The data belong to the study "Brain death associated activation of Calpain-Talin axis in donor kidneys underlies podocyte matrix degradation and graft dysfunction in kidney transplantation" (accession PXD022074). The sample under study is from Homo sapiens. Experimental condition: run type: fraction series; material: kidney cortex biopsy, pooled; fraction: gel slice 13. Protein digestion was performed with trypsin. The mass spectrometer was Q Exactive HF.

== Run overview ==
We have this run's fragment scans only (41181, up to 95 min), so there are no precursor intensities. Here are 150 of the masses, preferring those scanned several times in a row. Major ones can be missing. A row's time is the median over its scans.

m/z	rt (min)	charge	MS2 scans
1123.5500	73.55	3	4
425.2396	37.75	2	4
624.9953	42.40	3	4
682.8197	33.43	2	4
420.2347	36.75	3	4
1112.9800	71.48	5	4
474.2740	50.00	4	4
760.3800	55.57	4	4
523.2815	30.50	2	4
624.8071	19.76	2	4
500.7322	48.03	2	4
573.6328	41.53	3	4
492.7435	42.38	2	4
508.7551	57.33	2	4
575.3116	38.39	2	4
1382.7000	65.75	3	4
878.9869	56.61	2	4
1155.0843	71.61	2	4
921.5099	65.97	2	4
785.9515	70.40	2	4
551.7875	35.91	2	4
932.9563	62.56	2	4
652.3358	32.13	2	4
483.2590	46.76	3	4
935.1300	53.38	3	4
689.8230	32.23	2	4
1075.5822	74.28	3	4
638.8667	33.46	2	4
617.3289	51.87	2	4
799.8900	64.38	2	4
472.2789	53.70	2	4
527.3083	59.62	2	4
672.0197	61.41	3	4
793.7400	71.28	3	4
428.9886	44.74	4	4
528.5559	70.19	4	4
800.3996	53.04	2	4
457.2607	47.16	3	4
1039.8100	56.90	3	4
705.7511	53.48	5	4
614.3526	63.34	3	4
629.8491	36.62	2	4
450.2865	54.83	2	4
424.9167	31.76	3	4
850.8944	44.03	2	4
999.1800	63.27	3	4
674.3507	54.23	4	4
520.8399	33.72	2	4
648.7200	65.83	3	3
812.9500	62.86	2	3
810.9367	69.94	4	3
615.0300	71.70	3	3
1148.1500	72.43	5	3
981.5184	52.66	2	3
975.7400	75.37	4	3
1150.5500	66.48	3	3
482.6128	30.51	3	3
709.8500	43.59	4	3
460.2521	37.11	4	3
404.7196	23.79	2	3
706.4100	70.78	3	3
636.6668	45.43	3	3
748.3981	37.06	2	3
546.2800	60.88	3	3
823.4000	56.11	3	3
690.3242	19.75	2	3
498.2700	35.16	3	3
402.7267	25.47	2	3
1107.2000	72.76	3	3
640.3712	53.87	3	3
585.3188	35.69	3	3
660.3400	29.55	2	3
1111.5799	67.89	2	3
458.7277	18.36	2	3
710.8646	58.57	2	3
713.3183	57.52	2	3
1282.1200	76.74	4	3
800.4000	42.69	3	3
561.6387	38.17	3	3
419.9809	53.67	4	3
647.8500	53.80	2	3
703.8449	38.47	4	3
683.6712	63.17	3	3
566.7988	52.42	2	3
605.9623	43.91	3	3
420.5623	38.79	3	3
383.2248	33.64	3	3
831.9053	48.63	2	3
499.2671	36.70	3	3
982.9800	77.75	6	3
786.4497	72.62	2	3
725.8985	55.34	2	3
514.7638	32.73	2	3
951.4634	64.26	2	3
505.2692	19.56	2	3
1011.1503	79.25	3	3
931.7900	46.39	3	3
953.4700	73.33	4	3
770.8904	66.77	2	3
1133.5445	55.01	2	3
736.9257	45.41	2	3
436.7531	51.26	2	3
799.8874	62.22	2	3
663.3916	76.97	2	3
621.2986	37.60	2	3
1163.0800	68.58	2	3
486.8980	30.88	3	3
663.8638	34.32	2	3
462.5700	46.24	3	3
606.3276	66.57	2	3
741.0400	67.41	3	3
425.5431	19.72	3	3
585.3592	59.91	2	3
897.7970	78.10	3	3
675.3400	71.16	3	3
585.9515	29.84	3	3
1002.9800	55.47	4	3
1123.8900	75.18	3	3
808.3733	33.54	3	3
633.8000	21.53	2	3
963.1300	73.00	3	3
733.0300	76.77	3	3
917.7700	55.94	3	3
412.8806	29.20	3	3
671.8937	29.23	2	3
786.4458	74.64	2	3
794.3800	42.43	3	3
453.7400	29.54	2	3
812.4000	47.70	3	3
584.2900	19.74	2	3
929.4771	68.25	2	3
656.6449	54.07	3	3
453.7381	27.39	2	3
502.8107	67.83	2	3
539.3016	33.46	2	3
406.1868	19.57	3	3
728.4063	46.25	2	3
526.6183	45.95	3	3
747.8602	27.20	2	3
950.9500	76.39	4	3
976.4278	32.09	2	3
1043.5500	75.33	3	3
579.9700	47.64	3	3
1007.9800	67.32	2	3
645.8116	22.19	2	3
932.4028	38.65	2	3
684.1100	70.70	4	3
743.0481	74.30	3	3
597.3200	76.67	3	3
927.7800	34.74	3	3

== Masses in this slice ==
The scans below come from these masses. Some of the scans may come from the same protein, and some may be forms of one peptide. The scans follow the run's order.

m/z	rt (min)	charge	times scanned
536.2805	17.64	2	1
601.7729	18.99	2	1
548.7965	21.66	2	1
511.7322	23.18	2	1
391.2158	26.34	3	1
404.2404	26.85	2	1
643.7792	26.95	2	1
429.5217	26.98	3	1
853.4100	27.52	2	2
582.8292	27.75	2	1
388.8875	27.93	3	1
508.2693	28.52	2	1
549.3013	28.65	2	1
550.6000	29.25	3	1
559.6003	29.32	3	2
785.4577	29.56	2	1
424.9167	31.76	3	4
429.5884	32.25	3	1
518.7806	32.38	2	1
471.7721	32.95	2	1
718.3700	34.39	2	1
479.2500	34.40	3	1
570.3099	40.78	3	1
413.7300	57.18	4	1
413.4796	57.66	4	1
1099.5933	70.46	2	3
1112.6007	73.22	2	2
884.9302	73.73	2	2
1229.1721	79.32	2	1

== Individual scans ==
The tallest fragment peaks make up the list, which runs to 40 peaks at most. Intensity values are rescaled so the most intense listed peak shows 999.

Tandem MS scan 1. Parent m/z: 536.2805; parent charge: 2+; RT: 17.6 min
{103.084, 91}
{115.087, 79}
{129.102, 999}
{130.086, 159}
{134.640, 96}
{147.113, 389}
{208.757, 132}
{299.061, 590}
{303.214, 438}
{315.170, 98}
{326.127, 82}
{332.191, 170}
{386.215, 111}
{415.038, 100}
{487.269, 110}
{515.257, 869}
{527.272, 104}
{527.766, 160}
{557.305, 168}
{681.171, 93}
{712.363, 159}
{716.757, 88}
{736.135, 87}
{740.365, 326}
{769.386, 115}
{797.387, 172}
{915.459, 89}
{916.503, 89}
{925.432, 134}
Ion assignments: 129.102 [y1-H2O]; 130.086 [y1-NH3]; 147.113 [y1]; 315.170 [y3-NH3]; 332.191 [y3]; 386.215 [b4]; 515.257 [b5]; 527.272 [precursor-H2O^2]; 527.766 [precursor-NH3^2]; 557.305 [y5]; 740.365 [b7]; 797.387 [b8]; 915.459 [y9]; 925.432 [b9]
Putative peptide: RGTAEPQGQK
Confidence: 0.99
Next best: nothing close
Protein: Phosphatidylserine lipase ABHD16A (ABHD16A, O95870)

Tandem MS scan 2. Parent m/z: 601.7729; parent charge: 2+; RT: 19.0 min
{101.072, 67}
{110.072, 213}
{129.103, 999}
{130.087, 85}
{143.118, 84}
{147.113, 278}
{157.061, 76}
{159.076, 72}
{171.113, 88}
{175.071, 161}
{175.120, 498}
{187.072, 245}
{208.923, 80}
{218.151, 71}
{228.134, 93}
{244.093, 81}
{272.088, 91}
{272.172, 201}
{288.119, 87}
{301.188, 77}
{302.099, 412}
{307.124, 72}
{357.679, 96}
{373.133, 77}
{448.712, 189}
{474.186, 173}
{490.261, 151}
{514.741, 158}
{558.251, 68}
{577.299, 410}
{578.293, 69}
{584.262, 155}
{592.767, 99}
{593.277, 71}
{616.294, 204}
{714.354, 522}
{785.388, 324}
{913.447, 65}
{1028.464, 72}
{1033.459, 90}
Ion assignments: 101.072 [Q immonium]; 110.072 [H immonium]; 157.061 [b2-H2O]; 175.071 [b2]; 175.120 [y1]; 244.093 [internal DQ]; 272.088 [b3-H2O]; 357.679 [y6^2]; 448.712 [y8-NH3^2]; 490.261 [y4]; 514.741 [y9^2]; 558.251 [y10^2]; 577.299 [y5]; 592.767 [precursor-H2O^2]; 714.354 [y6]; 785.388 [y7]; 913.447 [y8]; 1028.464 [y9]
Putative peptide: SSDQAHSSVER
Confidence: 0.99
Next best: nothing close
Protein: Aromatic-L-amino-acid decarboxylase (DDC, P20711)

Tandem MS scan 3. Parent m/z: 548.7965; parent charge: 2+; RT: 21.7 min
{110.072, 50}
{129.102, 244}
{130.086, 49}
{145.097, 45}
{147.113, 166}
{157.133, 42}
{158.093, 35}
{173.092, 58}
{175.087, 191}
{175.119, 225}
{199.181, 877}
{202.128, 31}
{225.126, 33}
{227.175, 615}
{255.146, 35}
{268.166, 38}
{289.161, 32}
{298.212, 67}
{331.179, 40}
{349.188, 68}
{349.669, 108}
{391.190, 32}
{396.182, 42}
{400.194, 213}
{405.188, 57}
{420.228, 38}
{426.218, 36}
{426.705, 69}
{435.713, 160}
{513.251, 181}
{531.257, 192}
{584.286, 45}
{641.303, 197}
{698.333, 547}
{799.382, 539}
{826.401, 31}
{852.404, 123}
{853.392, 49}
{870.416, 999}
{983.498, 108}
Ion assignments: 110.072 [H immonium]; 145.097 [internal AT-CO]; 158.093 [y1-NH3]; 173.092 [internal AT]; 175.119 [y1]; 199.181 [a2]; 227.175 [b2]; 289.161 [y2]; 298.212 [b3]; 349.669 [y7^2]; 391.190 [y8-H2O^2]; 400.194 [y8^2]; 426.218 [y3]; 426.705 [y9-H2O^2]; 435.713 [y9^2]; 513.251 [y4]; 584.286 [y5]; 641.303 [y6]; 698.333 [y7]; 799.382 [y8]; 852.404 [y9-H2O]; 853.392 [y9-NH3]; 870.416 [y9]; 983.498 [y10]
Putative peptide: ILATGGASHNR
Confidence: 0.99
Next best: nothing close
Protein: Xylulose kinase (XYLB, O75191)

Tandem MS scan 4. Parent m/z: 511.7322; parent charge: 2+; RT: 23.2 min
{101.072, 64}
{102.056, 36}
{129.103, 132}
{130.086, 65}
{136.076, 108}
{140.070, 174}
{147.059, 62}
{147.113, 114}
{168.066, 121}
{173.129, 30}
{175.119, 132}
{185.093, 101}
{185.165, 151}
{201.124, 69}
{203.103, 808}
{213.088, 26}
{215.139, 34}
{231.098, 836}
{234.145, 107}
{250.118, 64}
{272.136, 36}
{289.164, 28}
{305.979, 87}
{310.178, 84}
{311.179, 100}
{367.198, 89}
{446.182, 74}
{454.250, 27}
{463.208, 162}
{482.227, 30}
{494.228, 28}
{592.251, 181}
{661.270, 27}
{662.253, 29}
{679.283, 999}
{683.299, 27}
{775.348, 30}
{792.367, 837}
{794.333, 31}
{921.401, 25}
Ion assignments: 102.056 [E immonium]; 129.103 [y1-H2O]; 130.086 [y1-NH3]; 147.113 [y1]; 203.103 [a2]; 213.088 [b2-H2O]; 231.098 [b2]; 592.251 [y5]; 775.348 [y7-NH3]; 792.367 [y7]; 921.401 [y8]
Putative peptide: TEVTNSDEK
Confidence: 0.40
Next best: nothing close
Protein: Protein shortage in chiasmata 1 ortholog (SHOC1, Q5VXU9), if the peptide is right

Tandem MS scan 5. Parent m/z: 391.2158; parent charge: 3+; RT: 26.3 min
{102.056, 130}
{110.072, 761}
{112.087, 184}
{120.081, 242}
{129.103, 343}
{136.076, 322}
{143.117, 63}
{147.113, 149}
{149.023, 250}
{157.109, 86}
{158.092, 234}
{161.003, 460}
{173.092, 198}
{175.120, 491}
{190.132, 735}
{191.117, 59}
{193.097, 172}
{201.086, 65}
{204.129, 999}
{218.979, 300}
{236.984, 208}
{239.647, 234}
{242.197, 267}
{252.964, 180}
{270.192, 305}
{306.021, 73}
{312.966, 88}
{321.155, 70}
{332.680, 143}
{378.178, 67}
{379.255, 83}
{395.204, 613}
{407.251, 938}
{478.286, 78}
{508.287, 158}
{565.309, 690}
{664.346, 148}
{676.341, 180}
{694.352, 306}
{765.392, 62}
Ion assignments: 102.056 [E immonium]; 110.072 [H immonium]; 112.087 [R-NH3 immonium]; 136.076 [Y immonium]; 157.109 [y1-H2O]; 158.092 [y1-NH3]; 173.092 [internal AE-CO]; 175.120 [y1]; 201.086 [internal AE]; 204.129 [b3^2]; 239.647 [b4^2]; 242.197 [a2]; 270.192 [b2]; 321.155 [y2-NH3]; 332.680 [b6^2]; 378.178 [y3-NH3]; 379.255 [a3]; 395.204 [y3]; 407.251 [b3]; 478.286 [b4]; 508.287 [y4]; 565.309 [y5]; 664.346 [b6]; 676.341 [y6-H2O]; 694.352 [y6]; 765.392 [y7]
Putative peptide: RIHAEGLGYR
Confidence: 0.99
Next best: nothing close
Protein: Xylulose kinase (XYLB, O75191)

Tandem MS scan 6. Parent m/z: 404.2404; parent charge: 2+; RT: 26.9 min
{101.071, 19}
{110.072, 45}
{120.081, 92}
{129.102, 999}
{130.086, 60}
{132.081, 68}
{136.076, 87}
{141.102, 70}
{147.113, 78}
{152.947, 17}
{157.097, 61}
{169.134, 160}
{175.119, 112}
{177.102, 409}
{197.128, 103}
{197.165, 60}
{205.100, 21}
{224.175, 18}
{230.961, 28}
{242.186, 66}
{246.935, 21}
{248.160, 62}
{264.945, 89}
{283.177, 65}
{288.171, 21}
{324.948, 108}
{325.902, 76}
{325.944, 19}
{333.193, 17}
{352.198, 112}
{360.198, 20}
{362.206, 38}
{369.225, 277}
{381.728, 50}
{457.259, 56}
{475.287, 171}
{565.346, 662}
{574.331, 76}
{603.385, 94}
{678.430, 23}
Ion assignments: 101.071 [Q immonium]; 120.081 [F immonium]; 129.102 [y1-H2O]; 130.086 [y1-NH3]; 147.113 [y1]; 177.102 [a2]; 205.100 [b2]; 333.193 [b3]; 362.206 [y3]; 475.287 [y4]; 574.331 [b5]; 603.385 [y5]
Putative peptide: GFKIQSK
Confidence: 0.95
Next best: nothing close
Protein: Zinc finger protein 770 (ZNF770, Q6IQ21)

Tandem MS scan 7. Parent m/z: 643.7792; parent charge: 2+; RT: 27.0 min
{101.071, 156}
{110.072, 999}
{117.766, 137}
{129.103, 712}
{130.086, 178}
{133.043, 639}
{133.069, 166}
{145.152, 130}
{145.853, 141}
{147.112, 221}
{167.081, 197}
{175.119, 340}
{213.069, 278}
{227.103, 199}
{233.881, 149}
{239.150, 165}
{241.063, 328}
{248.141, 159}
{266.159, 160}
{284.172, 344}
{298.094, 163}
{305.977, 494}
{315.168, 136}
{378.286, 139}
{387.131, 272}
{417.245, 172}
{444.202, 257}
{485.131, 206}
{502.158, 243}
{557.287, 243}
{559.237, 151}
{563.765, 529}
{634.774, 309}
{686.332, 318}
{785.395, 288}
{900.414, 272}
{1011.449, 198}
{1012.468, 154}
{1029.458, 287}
Ion assignments: 110.072 [H immonium]; 129.103 [y1-H2O]; 130.086 [y1-NH3]; 133.043 [a1]; 147.112 [y1]; 227.103 [internal PE]; 266.159 [y2-H2O]; 284.172 [y2]; 298.094 [internal C[Carbamidomethyl]H]; 387.131 [b3]; 444.202 [y3]; 502.158 [b4]; 557.287 [y4]; 563.765 [y9^2]; 634.774 [precursor-H2O^2]; 686.332 [y5]; 785.395 [y6]; 900.414 [y7]; 1011.449 [y8-H2O]; 1029.458 [y8]
Putative peptide: C[Carbamidomethyl]PEDVELC[Carbamidomethyl]HK
Confidence: 0.99
Next best: nothing close
Protein: Asparaginyl-tRNA synthetase (NARS2, Q96I59)

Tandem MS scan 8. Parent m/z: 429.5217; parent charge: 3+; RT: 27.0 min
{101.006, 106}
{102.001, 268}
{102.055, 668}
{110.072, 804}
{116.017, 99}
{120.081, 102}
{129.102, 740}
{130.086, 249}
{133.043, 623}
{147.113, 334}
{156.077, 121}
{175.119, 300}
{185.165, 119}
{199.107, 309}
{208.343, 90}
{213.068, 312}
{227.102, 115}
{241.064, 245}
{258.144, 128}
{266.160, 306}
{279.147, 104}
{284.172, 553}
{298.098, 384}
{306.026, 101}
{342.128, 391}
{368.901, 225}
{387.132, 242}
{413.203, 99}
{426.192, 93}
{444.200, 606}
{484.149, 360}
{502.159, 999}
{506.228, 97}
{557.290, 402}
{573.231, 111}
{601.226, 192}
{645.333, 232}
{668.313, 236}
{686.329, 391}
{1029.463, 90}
Same neutral mass as scan 7, at another charge and at about the same time. The peaks in common include scan 7's b3, b4, y1, y2, y3, y4, y5 and y8.
Ion assignments: 102.055 [E immonium]; 110.072 [H immonium]; 129.102 [y1-H2O]; 130.086 [y1-NH3]; 133.043 [a1]; 147.113 [y1]; 199.107 [internal PE-CO]; 227.102 [internal PE]; 266.160 [y2-H2O]; 279.147 [y4^2]; 284.172 [y2]; 298.098 [internal C[Carbamidomethyl]H]; 342.128 [internal PED]; 387.132 [b3]; 426.192 [y3-H2O]; 444.200 [y3]; 484.149 [b4-H2O]; 502.159 [b4]; 506.228 [y8-H2O^2]; 557.290 [y4]; 573.231 [a5]; 601.226 [b5]; 668.313 [y5-H2O]; 686.329 [y5]; 1029.463 [y8]
Putative peptide: C[Carbamidomethyl]PEDVELC[Carbamidomethyl]HK
Confidence: 0.99
Next best: nothing close
Protein: Asparaginyl-tRNA synthetase (NARS2, Q96I59)

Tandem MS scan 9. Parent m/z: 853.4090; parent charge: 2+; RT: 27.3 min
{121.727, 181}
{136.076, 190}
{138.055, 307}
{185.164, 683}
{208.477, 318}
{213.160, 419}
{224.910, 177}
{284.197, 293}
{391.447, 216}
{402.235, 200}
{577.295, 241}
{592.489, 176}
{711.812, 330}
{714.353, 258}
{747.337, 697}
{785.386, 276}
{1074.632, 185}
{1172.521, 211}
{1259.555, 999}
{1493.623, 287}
Against scan 2, the neutral mass is about 503.27 Da heavier. Recurring here: that scan's y5, y6 and y7.
Ion assignments: 136.076 [Y immonium]; 185.164 [a2]; 213.160 [b2]; 284.197 [b3]; 577.295 [y5]; 711.812 [y12^2]; 714.353 [y6]; 747.337 [y13^2]; 785.386 [y7]; 1172.521 [y10]; 1259.555 [y11]
Putative peptide: LVAYSSD[Carbamidomethyl]QAHSSVER
Confidence: 0.70
Next best: nothing close
Protein: Aromatic-L-amino-acid decarboxylase (DDC, P20711), if the peptide is right

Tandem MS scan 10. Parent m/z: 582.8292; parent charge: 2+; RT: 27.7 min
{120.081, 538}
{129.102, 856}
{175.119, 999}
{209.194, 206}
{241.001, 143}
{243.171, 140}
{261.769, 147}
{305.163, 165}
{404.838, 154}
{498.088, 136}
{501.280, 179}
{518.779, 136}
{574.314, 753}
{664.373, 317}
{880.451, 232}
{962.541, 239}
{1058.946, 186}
Ion assignments: 120.081 [F immonium]; 175.119 [y1]; 305.163 [y2-NH3]; 501.280 [b4]; 518.779 [y9^2]; 574.314 [precursor-NH3^2]; 664.373 [y6]; 880.451 [y8]
Putative peptide: KRTDLTGAFR
Confidence: 0.90
Next best: nothing close
Protein: Aromatic-L-amino-acid decarboxylase (DDC, P20711)

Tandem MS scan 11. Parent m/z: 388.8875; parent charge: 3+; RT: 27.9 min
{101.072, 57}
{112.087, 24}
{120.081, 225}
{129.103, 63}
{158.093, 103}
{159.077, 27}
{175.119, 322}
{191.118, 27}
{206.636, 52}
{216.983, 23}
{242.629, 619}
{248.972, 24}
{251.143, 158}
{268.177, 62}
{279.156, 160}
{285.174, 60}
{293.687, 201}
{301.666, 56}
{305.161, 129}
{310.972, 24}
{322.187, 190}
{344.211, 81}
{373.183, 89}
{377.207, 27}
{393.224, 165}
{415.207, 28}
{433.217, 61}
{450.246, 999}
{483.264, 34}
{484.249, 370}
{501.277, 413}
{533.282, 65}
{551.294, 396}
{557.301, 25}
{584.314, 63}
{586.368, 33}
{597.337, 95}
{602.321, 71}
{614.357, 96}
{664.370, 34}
Ion assignments: 112.087 [R-NH3 immonium]; 120.081 [F immonium]; 158.093 [y1-NH3]; 159.077 [internal TG]; 175.119 [y1]; 242.629 [b4-NH3^2]; 251.143 [b4^2]; 268.177 [b2-NH3]; 305.161 [y2-NH3]; 322.187 [y2]; 373.183 [internal RTD]; 393.224 [y3]; 433.217 [y4-NH3]; 450.246 [y4]; 483.264 [b4-H2O]; 484.249 [b4-NH3]; 501.277 [b4]; 533.282 [y5-H2O]; 551.294 [y5]; 586.368 [a5]; 597.337 [b5-NH3]; 614.357 [b5]
Putative peptide: KRTDLTGAFR
Confidence: 0.99
Next best: nothing close
Protein: Aromatic-L-amino-acid decarboxylase (DDC, P20711)

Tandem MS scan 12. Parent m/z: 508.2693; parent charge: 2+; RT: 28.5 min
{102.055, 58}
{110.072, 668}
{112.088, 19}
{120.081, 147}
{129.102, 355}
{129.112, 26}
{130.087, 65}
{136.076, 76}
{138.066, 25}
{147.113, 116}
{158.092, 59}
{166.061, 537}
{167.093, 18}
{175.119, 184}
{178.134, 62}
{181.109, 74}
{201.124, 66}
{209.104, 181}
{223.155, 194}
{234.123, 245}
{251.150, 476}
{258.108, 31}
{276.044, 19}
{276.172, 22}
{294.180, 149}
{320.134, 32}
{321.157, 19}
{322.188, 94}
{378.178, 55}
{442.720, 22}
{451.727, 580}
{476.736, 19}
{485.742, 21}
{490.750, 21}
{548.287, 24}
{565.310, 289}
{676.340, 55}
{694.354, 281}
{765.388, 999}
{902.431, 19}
Compared with scan 5, the neutral mass is about 156.10 Da lighter. Shared peaks include scan 5's y1, y5, y6 and y7. Moved by the same mass: that scan's b3 to 251.150 (b2 here), b4 to 322.188 (b3 here).
Ion assignments: 102.055 [E immonium]; 110.072 [H immonium]; 112.088 [R-NH3 immonium]; 129.112 [R immonium]; 136.076 [Y immonium]; 158.092 [y1-NH3]; 175.119 [y1]; 181.109 [internal HA-CO]; 209.104 [internal HA]; 223.155 [a2]; 251.150 [b2]; 258.108 [internal AEG]; 321.157 [y2-NH3]; 322.188 [b3]; 378.178 [y3-NH3]; 442.720 [y8-H2O^2]; 451.727 [y8^2]; 548.287 [y5-NH3]; 565.310 [y5]; 676.340 [y6-H2O]; 694.354 [y6]; 765.388 [y7]
Putative peptide: IHAEGLGYR
Confidence: 0.99
Next best: nothing close
Protein: Xylulose kinase (XYLB, O75191)

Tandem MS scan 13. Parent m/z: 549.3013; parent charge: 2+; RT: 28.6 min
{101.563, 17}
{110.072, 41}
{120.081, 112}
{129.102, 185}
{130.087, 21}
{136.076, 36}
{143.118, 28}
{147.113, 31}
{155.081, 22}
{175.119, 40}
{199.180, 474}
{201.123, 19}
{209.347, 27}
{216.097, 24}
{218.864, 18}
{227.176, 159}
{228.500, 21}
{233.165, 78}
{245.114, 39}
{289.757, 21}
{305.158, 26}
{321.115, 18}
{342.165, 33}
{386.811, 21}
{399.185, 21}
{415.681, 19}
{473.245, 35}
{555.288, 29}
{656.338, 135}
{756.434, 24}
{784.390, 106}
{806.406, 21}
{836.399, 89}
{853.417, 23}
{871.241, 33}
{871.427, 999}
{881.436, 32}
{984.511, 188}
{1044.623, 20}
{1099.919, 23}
Ion assignments: 155.081 [internal GP]; 199.180 [a2]; 201.123 [internal LS]; 216.097 [internal SQ]; 227.176 [b2]; 245.114 [y2]; 342.165 [y3]; 399.185 [y4]; 473.245 [internal SQTR]; 555.288 [y5]; 656.338 [y6]; 756.434 [b7]; 784.390 [y7]; 853.417 [y8-H2O]; 871.427 [y8]; 984.511 [y9]
Putative peptide: ILSQTRGPPE
Confidence: 0.99
Next best: nothing close
Protein: Xylulose kinase (XYLB, O75191)

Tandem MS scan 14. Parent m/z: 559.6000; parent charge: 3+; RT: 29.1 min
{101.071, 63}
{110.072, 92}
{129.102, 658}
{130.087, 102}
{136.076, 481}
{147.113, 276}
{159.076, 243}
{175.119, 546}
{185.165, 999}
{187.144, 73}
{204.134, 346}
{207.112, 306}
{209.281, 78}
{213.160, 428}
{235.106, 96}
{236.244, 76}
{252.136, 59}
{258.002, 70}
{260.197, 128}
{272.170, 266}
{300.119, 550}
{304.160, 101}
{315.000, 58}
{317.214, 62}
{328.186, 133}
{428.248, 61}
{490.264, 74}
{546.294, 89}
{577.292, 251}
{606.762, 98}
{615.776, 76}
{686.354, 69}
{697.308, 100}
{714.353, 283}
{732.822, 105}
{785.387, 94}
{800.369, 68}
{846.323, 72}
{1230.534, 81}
Ion assignments: 101.071 [Q immonium]; 110.072 [H immonium]; 136.076 [Y immonium]; 175.119 [y1]; 185.165 [a2]; 207.112 [internal AY-CO]; 213.160 [b2]; 235.106 [internal AY]; 304.160 [y2]; 490.264 [y4]; 577.292 [y5]; 606.762 [y11-H2O^2]; 615.776 [y11^2]; 697.308 [y12^2]; 714.353 [y6]; 732.822 [y13^2]; 785.387 [y7]; 1230.534 [y11]
Putative peptide: LVAYS[Formyl]SDQAHSSVER
Confidence: 0.45
Next best: LVAYSS[Formyl]DQAHSSVER, probability 0.45
Protein: Aromatic-L-amino-acid decarboxylase (DDC, P20711)

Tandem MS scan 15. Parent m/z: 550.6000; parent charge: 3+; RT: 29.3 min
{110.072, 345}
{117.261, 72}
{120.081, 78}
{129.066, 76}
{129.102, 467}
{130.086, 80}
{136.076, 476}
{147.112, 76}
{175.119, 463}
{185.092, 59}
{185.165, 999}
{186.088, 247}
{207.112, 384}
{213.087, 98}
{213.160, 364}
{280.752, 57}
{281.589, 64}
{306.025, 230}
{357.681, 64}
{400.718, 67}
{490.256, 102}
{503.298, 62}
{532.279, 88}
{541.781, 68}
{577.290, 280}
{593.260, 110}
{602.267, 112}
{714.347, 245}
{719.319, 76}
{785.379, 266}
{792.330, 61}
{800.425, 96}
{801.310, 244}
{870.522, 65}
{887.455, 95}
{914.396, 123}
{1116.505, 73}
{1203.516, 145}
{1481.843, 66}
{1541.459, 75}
Relative to scan 2, this peptide measures about 447.25 Da heavier. Shared peaks include that scan's y1, y4, y5, y6, y6^2 and y7.
Ion assignments: 110.072 [H immonium]; 136.076 [Y immonium]; 175.119 [y1]; 185.165 [a2]; 213.160 [b2]; 357.681 [y6^2]; 490.256 [y4]; 577.290 [y5]; 593.260 [y11-H2O^2]; 602.267 [y11^2]; 714.347 [y6]; 719.319 [y13^2]; 785.379 [y7]; 1116.505 [y10]; 1203.516 [y11]
Putative peptide: LVAYSSDQ[Deamidated]AHSSVER
Confidence: 0.95
Next best: nothing close
Protein: Aromatic-L-amino-acid decarboxylase (DDC, P20711)

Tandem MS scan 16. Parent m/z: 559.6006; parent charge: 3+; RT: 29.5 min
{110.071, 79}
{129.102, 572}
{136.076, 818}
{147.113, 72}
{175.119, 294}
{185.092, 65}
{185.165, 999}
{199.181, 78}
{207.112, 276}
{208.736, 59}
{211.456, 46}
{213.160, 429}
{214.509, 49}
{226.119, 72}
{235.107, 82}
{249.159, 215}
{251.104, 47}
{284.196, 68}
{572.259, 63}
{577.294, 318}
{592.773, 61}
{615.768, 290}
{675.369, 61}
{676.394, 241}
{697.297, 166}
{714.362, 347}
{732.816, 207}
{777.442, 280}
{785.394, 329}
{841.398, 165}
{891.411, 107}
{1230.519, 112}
Relative to scan 15, the neutral mass is about 27.00 Da heavier. Shared peaks include that scan's b2, y1, y5, y6 and y7. Moved by the same mass, divided by the ion's charge: that scan's y11 to 1230.519, y11^2 to 615.768, y13^2 to 732.816.
Ion assignments: 110.071 [H immonium]; 136.076 [Y immonium]; 175.119 [y1]; 185.165 [a2]; 207.112 [internal AY-CO]; 213.160 [b2]; 235.107 [internal AY]; 251.104 [internal YS]; 284.196 [b3]; 572.259 [y10^2]; 577.294 [y5]; 615.768 [y11^2]; 697.297 [y12^2]; 714.362 [y6]; 732.816 [y13^2]; 785.394 [y7]; 1230.519 [y11]
Putative peptide: LVAYSS[Formyl]DQAHSSVER
Confidence: 0.75
Next best: LVAYS[Formyl]SDQAHSSVER, probability 0.10
Protein: Aromatic-L-amino-acid decarboxylase (DDC, P20711)

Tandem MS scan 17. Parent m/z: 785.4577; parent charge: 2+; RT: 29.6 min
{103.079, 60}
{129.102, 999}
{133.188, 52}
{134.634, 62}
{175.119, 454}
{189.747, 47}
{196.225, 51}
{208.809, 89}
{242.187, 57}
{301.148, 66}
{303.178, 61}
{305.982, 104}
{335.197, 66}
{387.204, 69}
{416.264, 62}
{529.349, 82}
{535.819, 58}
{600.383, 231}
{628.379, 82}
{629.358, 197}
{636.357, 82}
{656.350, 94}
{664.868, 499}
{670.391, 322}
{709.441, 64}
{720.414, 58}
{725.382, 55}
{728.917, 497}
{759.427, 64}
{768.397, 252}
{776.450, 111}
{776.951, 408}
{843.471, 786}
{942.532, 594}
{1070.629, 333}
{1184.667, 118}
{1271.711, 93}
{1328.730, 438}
Ion assignments: 175.119 [y1]; 242.187 [b2]; 303.178 [y2]; 416.264 [y3]; 529.349 [y4]; 535.819 [y9^2]; 600.383 [y5]; 628.379 [b6]; 636.357 [y11^2]; 656.350 [y12-NH3^2]; 664.868 [y12^2]; 709.441 [b7-H2O]; 728.917 [y13^2]; 776.450 [precursor-H2O^2]; 776.951 [precursor-NH3^2]; 843.471 [y7]; 942.532 [y8]; 1070.629 [y9]; 1184.667 [y10]; 1271.711 [y11]; 1328.730 [y12]
Putative peptide: LKGSNKVNEALLQR
Confidence: 0.99
Next best: nothing close
Protein: Aromatic-L-amino-acid decarboxylase (DDC, P20711)

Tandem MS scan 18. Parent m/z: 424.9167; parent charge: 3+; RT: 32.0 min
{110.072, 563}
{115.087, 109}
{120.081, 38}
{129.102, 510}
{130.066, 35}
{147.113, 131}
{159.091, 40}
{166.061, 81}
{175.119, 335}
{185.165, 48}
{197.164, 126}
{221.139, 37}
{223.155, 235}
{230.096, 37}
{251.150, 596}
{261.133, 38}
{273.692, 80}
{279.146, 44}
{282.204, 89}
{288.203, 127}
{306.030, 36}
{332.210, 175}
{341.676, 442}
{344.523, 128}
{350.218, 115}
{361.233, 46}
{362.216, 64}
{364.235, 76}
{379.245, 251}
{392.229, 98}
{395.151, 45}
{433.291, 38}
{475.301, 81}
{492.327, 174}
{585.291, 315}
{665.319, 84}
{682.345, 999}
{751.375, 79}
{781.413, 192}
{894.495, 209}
Ion assignments: 110.072 [H immonium]; 175.119 [y1]; 223.155 [internal IH-CO]; 251.150 [internal IH]; 288.203 [y2]; 341.676 [y5^2]; 344.523 [y8^3]; 350.218 [internal HLV]; 361.233 [b3-H2O]; 362.216 [b3-NH3]; 364.235 [internal IHL]; 379.245 [b3]; 395.151 [internal PC[Carbamidomethyl]H]; 475.301 [b4-NH3]; 492.327 [b4]; 585.291 [y4]; 665.319 [y5-NH3]; 682.345 [y5]; 781.413 [y6]; 894.495 [y7]
Putative peptide: KIHLVPC[Carbamidomethyl]HLR
Confidence: 0.99
Next best: nothing close
Protein: Aromatic-L-amino-acid decarboxylase (DDC, P20711)

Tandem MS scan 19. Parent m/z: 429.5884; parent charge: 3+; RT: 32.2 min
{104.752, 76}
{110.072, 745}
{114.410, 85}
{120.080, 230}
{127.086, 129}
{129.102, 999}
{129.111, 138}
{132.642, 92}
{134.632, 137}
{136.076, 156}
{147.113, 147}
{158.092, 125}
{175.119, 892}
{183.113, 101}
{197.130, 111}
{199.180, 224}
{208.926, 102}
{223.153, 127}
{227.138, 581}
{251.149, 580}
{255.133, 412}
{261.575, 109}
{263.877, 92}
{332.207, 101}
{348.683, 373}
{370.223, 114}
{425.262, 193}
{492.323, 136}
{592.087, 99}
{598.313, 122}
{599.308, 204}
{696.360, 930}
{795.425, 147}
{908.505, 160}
Relative to scan 18, the neutral mass is about 14.02 Da heavier. Shared peaks include that scan's b4 and y1. Moved by the same mass, divided by the ion's charge: that scan's y4 to 599.308, y5 to 696.360, y5^2 to 348.683, y6 to 795.425, y7 to 908.505.
Ion assignments: 110.072 [H immonium]; 158.092 [y1-NH3]; 175.119 [y1]; 223.153 [internal IH-CO]; 251.149 [internal IH]; 348.683 [y5^2]; 425.262 [y3]; 492.323 [b4]; 599.308 [y4]; 696.360 [y5]; 795.425 [y6]; 908.505 [y7]
Putative peptide: KIHLVPC[Propionamide]HLR
Confidence: 0.90
Next best: nothing close
Protein: Aromatic-L-amino-acid decarboxylase (DDC, P20711)

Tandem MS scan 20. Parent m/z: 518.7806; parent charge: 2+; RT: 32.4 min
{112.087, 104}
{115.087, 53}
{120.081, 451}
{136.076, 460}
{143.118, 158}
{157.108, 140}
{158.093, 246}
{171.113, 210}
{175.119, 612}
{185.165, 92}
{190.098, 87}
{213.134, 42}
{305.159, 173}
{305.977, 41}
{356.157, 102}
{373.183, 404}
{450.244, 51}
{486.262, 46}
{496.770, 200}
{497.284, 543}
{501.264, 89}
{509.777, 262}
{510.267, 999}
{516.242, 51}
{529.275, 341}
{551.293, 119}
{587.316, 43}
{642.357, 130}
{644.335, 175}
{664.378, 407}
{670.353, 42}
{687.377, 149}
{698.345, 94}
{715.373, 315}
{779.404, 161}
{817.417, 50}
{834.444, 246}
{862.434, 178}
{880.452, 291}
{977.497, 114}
Compared with scan 11, the neutral mass is about 128.09 Da lighter. Shared peaks include that scan's y1, y4 and y5. Shifted by that mass: scan 11's b4 to 373.183 (b3 here), b5 to 486.262 (b4 here).
Ion assignments: 112.087 [R-NH3 immonium]; 120.081 [F immonium]; 157.108 [y1-H2O]; 158.093 [y1-NH3]; 175.119 [y1]; 305.159 [y2-NH3]; 356.157 [b3-NH3]; 373.183 [b3]; 450.244 [y4]; 486.262 [b4]; 509.777 [precursor-H2O^2]; 510.267 [precursor-NH3^2]; 551.293 [y5]; 587.316 [b5]; 644.335 [b6]; 664.378 [y6]; 687.377 [a7]; 698.345 [b7-NH3]; 715.373 [b7]; 779.404 [y7]; 834.444 [a8]; 862.434 [b8]; 880.452 [y8]
Putative peptide: RTDLTGAFR
Confidence: 0.99
Next best: nothing close
Protein: Aromatic-L-amino-acid decarboxylase (DDC, P20711)

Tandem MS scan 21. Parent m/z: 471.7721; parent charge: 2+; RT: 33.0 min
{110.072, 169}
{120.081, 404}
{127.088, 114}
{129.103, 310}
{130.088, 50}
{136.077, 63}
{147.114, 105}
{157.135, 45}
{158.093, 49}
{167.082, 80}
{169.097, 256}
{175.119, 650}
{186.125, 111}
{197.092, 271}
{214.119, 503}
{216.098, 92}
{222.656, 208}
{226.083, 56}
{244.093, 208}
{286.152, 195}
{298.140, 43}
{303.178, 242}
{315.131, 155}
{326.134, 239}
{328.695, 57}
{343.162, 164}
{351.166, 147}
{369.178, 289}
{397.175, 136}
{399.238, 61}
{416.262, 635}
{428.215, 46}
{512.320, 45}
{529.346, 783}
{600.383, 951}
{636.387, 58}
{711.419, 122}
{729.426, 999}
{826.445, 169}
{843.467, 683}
Compared with scan 17, the neutral mass is about 627.37 Da lighter. The peaks in common include scan 17's y1, y2, y3, y4, y5 and y7.
Ion assignments: 158.093 [y1-NH3]; 175.119 [y1]; 186.125 [a2]; 197.092 [b2-NH3]; 214.119 [b2]; 216.098 [internal NE-CO]; 226.083 [internal NE-H2O]; 244.093 [internal NE]; 286.152 [y2-NH3]; 303.178 [y2]; 315.131 [internal NEA]; 326.134 [b3-NH3]; 343.162 [b3]; 397.175 [b4-NH3]; 399.238 [y3-NH3]; 416.262 [y3]; 428.215 [internal NEAL]; 512.320 [y4-NH3]; 529.346 [y4]; 600.383 [y5]; 711.419 [y6-H2O]; 729.426 [y6]; 826.445 [y7-NH3]; 843.467 [y7]
Putative peptide: VNEALLQR
Confidence: 0.99
Next best: nothing close
Protein: Aromatic-L-amino-acid decarboxylase (DDC, P20711)

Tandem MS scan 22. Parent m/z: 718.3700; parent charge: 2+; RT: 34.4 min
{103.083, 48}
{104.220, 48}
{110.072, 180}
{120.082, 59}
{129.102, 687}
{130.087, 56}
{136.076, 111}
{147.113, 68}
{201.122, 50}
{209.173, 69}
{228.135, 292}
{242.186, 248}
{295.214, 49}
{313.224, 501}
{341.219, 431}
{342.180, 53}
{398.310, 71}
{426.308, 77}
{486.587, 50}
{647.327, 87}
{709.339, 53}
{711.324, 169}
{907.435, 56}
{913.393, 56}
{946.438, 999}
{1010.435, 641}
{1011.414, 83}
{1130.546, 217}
Ion assignments: 120.082 [F immonium]; 242.186 [b2]; 295.214 [b3-H2O]; 313.224 [b3]; 398.310 [a4]; 426.308 [b4]; 647.327 [y6-CH4SO]; 711.324 [y6]; 946.438 [y9-CH4SO]; 1010.435 [y9]
Putative peptide: LKAIPSDGNFAM[Oxidation]R
Confidence: 0.90
Next best: nothing close
Protein: Aromatic-L-amino-acid decarboxylase (DDC, P20711)

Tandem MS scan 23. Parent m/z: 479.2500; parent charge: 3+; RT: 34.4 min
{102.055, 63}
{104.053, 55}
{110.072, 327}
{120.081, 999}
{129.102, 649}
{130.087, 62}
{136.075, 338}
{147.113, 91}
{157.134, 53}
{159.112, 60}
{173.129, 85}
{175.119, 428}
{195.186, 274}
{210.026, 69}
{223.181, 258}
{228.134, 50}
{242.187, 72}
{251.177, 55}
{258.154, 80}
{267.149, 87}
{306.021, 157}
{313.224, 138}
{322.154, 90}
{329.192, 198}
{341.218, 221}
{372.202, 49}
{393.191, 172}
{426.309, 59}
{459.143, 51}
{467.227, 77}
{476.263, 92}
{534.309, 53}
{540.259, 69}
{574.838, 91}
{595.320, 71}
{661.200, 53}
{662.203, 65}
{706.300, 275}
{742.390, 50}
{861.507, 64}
Same neutral mass as scan 22, at another charge and at about the same time. Shared peaks include that scan's b2, b3 and b4.
Ion assignments: 104.053 [M immonium]; 120.081 [F immonium]; 175.119 [y1]; 242.187 [b2]; 258.154 [y2-CH4SO]; 313.224 [b3]; 322.154 [y2]; 329.192 [y3-CH4SO]; 393.191 [y3]; 426.309 [b4]; 476.263 [y4-CH4SO]; 540.259 [y4]
Putative peptide: LKAIPSDGNFAM[Oxidation]R
Confidence: 0.98
Next best: nothing close
Protein: Aromatic-L-amino-acid decarboxylase (DDC, P20711)

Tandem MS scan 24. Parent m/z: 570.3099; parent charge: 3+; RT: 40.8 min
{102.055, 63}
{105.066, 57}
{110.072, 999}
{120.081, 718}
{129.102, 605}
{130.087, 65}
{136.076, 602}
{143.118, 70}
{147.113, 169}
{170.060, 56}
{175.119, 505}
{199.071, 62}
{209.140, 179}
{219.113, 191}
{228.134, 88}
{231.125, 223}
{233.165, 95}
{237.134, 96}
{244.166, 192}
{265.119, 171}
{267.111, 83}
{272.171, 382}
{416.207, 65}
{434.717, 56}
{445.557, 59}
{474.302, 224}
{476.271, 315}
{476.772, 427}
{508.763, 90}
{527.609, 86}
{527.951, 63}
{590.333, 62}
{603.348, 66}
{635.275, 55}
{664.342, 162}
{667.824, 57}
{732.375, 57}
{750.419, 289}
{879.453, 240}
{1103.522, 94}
Ion assignments: 102.055 [E immonium]; 110.072 [H immonium]; 120.081 [F immonium]; 175.119 [y1]; 209.140 [internal HV-CO]; 228.134 [internal VQ]; 237.134 [internal HV]; 267.111 [internal HE]; 474.302 [y4]; 508.763 [y8^2]; 527.609 [y13^3]; 603.348 [y5]; 664.342 [y11-NH3^2]; 750.419 [y6]; 879.453 [y7]
Putative peptide: KHVQLSHEFESLVR
Confidence: 0.90
Next best: nothing close
Protein: Aromatic-L-amino-acid decarboxylase (DDC, P20711)

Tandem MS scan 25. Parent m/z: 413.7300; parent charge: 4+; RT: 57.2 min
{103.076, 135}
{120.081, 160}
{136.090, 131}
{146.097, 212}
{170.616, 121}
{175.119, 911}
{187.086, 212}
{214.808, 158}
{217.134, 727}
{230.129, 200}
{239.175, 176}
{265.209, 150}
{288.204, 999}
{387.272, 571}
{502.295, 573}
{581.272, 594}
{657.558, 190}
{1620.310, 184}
Ion assignments: 136.090 [y2-NH3^2]; 175.119 [y1]; 230.129 [a2]; 288.204 [y2]; 387.272 [y3]; 502.295 [y4]
Putative peptide: AWEHIKELAADVLR at M+1
Confidence: 0.90
Next best: nothing close
Protein: Aromatic-L-amino-acid decarboxylase (DDC, P20711)

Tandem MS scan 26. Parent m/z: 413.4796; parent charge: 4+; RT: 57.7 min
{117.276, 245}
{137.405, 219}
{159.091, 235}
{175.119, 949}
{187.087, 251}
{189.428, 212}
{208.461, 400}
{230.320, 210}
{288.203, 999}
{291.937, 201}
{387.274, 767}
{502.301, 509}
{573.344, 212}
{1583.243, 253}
Ion assignments: 159.091 [W immonium]; 175.119 [y1]; 288.203 [y2]; 387.274 [y3]; 502.301 [y4]; 573.344 [y5]
Putative peptide: AWEHIKELAADVLR
Confidence: 0.90
Next best: nothing close
Protein: Aromatic-L-amino-acid decarboxylase (DDC, P20711)

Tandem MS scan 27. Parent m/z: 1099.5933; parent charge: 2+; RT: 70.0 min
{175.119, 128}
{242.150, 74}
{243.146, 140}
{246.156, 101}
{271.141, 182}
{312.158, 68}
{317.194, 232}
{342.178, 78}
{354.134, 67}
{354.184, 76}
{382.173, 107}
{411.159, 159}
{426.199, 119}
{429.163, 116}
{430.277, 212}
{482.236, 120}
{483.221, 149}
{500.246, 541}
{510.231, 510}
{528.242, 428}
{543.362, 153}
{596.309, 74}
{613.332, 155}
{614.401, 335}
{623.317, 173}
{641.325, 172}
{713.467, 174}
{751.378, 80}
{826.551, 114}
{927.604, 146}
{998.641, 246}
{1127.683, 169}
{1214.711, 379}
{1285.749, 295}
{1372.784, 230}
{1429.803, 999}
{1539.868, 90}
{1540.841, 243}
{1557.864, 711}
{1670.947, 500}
Ion assignments: 175.119 [y1]; 242.150 [internal IQ]; 246.156 [y2]; 271.141 [internal GGGV]; 317.194 [y3]; 411.159 [b6-H2O]; 430.277 [y4]; 500.246 [a7]; 510.231 [b7-H2O]; 528.242 [b7]; 543.362 [y5]; 613.332 [a8]; 614.401 [y6]; 623.317 [b8-H2O]; 641.325 [b8]; 713.467 [y7]; 751.378 [b9-H2O]; 826.551 [y8]; 927.604 [y9]; 998.641 [y10]; 1127.683 [y11]; 1214.711 [y12]; 1285.749 [y13]; 1372.784 [y14]; 1429.803 [y15]; 1540.841 [y16-NH3]; 1557.864 [y16]; 1670.947 [y17]
Putative peptide: AGEGGGVIQGSASEATLVALLAAR
Confidence: 0.99
Next best: nothing close
Protein: Aromatic-L-amino-acid decarboxylase (DDC, P20711)

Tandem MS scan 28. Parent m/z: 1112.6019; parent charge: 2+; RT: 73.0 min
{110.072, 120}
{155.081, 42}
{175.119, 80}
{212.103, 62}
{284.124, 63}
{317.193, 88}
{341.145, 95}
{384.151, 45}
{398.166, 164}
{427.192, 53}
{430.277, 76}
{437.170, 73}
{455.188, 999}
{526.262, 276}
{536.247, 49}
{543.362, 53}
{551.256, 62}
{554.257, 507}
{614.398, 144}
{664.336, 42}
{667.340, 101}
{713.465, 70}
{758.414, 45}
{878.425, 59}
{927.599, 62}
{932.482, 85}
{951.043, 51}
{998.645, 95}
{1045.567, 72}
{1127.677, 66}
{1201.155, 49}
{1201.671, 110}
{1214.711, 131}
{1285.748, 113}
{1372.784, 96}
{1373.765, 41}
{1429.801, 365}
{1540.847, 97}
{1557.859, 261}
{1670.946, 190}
Against scan 27, the neutral mass is about 26.02 Da heavier. Recurring here: that scan's y10, y11, y12, y13, y14, y15, y16 and y17. Shifted by that mass: scan 27's b7 to 554.257, b8 to 667.340.
Ion assignments: 155.081 [b2]; 175.119 [y1]; 284.124 [b3]; 317.193 [y3]; 341.145 [b4]; 398.166 [b5]; 427.192 [a6]; 430.277 [y4]; 455.188 [b6]; 526.262 [a7]; 536.247 [b7-H2O]; 543.362 [y5]; 554.257 [b7]; 614.398 [y6]; 667.340 [b8]; 713.465 [y7]; 927.599 [y9]; 998.645 [y10]; 1127.677 [y11]; 1214.711 [y12]; 1285.748 [y13]; 1372.784 [y14]; 1429.801 [y15]; 1557.859 [y16]; 1670.946 [y17]
Putative peptide: [Delta:H(2)C(2)]-AGEGGGVIQGSASEATLVALLAAR
Confidence: 0.90
Next best: nothing close
Protein: Aromatic-L-amino-acid decarboxylase (DDC, P20711)

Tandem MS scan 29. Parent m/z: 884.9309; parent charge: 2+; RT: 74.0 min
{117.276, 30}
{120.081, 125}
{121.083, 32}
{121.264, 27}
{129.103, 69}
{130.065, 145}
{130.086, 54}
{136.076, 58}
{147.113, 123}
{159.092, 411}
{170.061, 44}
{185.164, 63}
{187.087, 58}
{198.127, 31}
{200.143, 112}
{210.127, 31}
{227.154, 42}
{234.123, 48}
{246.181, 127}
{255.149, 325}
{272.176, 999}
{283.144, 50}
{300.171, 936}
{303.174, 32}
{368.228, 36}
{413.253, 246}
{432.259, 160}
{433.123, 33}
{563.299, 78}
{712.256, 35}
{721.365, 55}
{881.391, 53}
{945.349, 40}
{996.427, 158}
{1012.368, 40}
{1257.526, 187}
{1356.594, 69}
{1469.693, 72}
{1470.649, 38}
Ion assignments: 120.081 [F immonium]; 121.083 [F immonium+i]; 129.103 [y1-H2O]; 130.086 [y1-NH3]; 147.113 [y1]; 159.092 [W immonium]; 246.181 [y2]; 272.176 [a2]; 300.171 [b2]; 413.253 [b3]; 432.259 [y3]; 563.299 [y4]; 721.365 [y6]; 881.391 [y7]; 996.427 [y8]; 1257.526 [y10]; 1356.594 [y11]; 1469.693 [y12]
Putative peptide: WLLVNFDC[Carbamidomethyl]SAMWVK
Confidence: 0.99
Next best: nothing close
Protein: Aromatic-L-amino-acid decarboxylase (DDC, P20711)

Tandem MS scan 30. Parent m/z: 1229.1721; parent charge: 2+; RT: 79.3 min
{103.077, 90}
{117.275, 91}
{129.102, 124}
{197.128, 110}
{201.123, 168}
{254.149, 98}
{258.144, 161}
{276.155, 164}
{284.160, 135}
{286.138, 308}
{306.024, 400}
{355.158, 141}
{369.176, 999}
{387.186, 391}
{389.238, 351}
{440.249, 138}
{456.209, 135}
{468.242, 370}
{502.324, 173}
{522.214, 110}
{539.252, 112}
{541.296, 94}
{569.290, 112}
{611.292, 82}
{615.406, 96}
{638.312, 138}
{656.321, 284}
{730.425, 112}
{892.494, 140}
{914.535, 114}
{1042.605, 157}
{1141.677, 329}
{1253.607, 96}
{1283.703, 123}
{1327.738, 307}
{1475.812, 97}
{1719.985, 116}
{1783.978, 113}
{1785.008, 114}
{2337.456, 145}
Ion assignments: 129.102 [y1-H2O]; 197.128 [internal PV]; 201.123 [internal TV]; 258.144 [a3]; 276.155 [y2]; 284.160 [internal SPV]; 286.138 [b3]; 369.176 [b4-H2O]; 387.186 [b4]; 389.238 [y3]; 468.242 [b5-H2O]; 502.324 [y4]; 569.290 [b6-H2O]; 615.406 [y5]; 656.321 [b7-H2O]; 730.425 [y6]; 892.494 [y15^2]; 914.535 [y8]; 1042.605 [y9]; 1141.677 [y10]; 1327.738 [y11]; 1719.985 [y15-CH4SO]; 1783.978 [y15]
Putative peptide: DGLTVTSPVLM[Oxidation]WVQALDIILEK
Confidence: 0.99
Next best: nothing close
Protein: Xylulose kinase (XYLB, O75191)

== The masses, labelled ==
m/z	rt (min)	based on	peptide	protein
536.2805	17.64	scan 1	RGTAEPQGQK	ABHD16A
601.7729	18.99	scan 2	SSDQAHSSVER	DDC
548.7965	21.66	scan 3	ILATGGASHNR	XYLB
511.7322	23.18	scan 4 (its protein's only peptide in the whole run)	TEVTNSDEK (only a guess)	SHOC1, if the peptide is right (rests on one peptide)
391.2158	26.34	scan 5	RIHAEGLGYR	XYLB
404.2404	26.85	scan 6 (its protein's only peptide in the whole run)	GFKIQSK	ZNF770 (rests on one peptide)
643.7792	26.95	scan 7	C[Carbamidomethyl]PEDVELC[Carbamidomethyl]HK	NARS2
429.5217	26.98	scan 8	C[Carbamidomethyl]PEDVELC[Carbamidomethyl]HK	NARS2
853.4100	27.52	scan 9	LVAYSSD[Carbamidomethyl]QAHSSVER (uncertain)	DDC, if the peptide is right
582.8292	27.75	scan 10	KRTDLTGAFR	DDC
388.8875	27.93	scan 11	KRTDLTGAFR	DDC
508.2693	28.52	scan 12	IHAEGLGYR	XYLB
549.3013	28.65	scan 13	ILSQTRGPPE	XYLB
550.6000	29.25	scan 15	LVAYSSDQ[Deamidated]AHSSVER	DDC
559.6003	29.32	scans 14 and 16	LVAYSS[Formyl]DQAHSSVER (site uncertain)	DDC
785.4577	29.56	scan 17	LKGSNKVNEALLQR	DDC
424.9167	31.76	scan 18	KIHLVPC[Carbamidomethyl]HLR	DDC
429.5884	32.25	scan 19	KIHLVPC[Propionamide]HLR	DDC
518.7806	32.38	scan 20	RTDLTGAFR	DDC
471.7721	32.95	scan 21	VNEALLQR	DDC
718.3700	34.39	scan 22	LKAIPSDGNFAM[Oxidation]R	DDC
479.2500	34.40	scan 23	LKAIPSDGNFAM[Oxidation]R	DDC
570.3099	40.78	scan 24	KHVQLSHEFESLVR	DDC
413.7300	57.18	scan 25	AWEHIKELAADVLR at M+1	DDC
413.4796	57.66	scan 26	AWEHIKELAADVLR	DDC
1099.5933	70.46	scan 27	AGEGGGVIQGSASEATLVALLAAR	DDC
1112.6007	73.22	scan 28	[Delta:H(2)C(2)]-AGEGGGVIQGSASEATLVALLAAR	DDC
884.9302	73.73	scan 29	WLLVNFDC[Carbamidomethyl]SAMWVK	DDC
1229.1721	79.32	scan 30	DGLTVTSPVLM[Oxidation]WVQALDIILEK	XYLB

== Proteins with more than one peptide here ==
- Scans 2, 10, 11, 14, 15, 16, 17, 18, 19, 20, 21, 22, 23, 24, 25, 26, 27, 28 and 29: 12 peptides of Aromatic-L-amino-acid decarboxylase (DDC, P20711). These scans cover residues 137-160, 183-197, 206-218, 304-327, 380-393, 413-426, 432-441 and 463-476 of its 480 residues. Scan 9 may belong here too.
- Scans 3, 5, 12, 13 and 30: 5 peptides of Xylulose kinase (XYLB, O75191). These scans cover residues 57-78, 420-429, 436-446 and 527-536 of its 536 residues.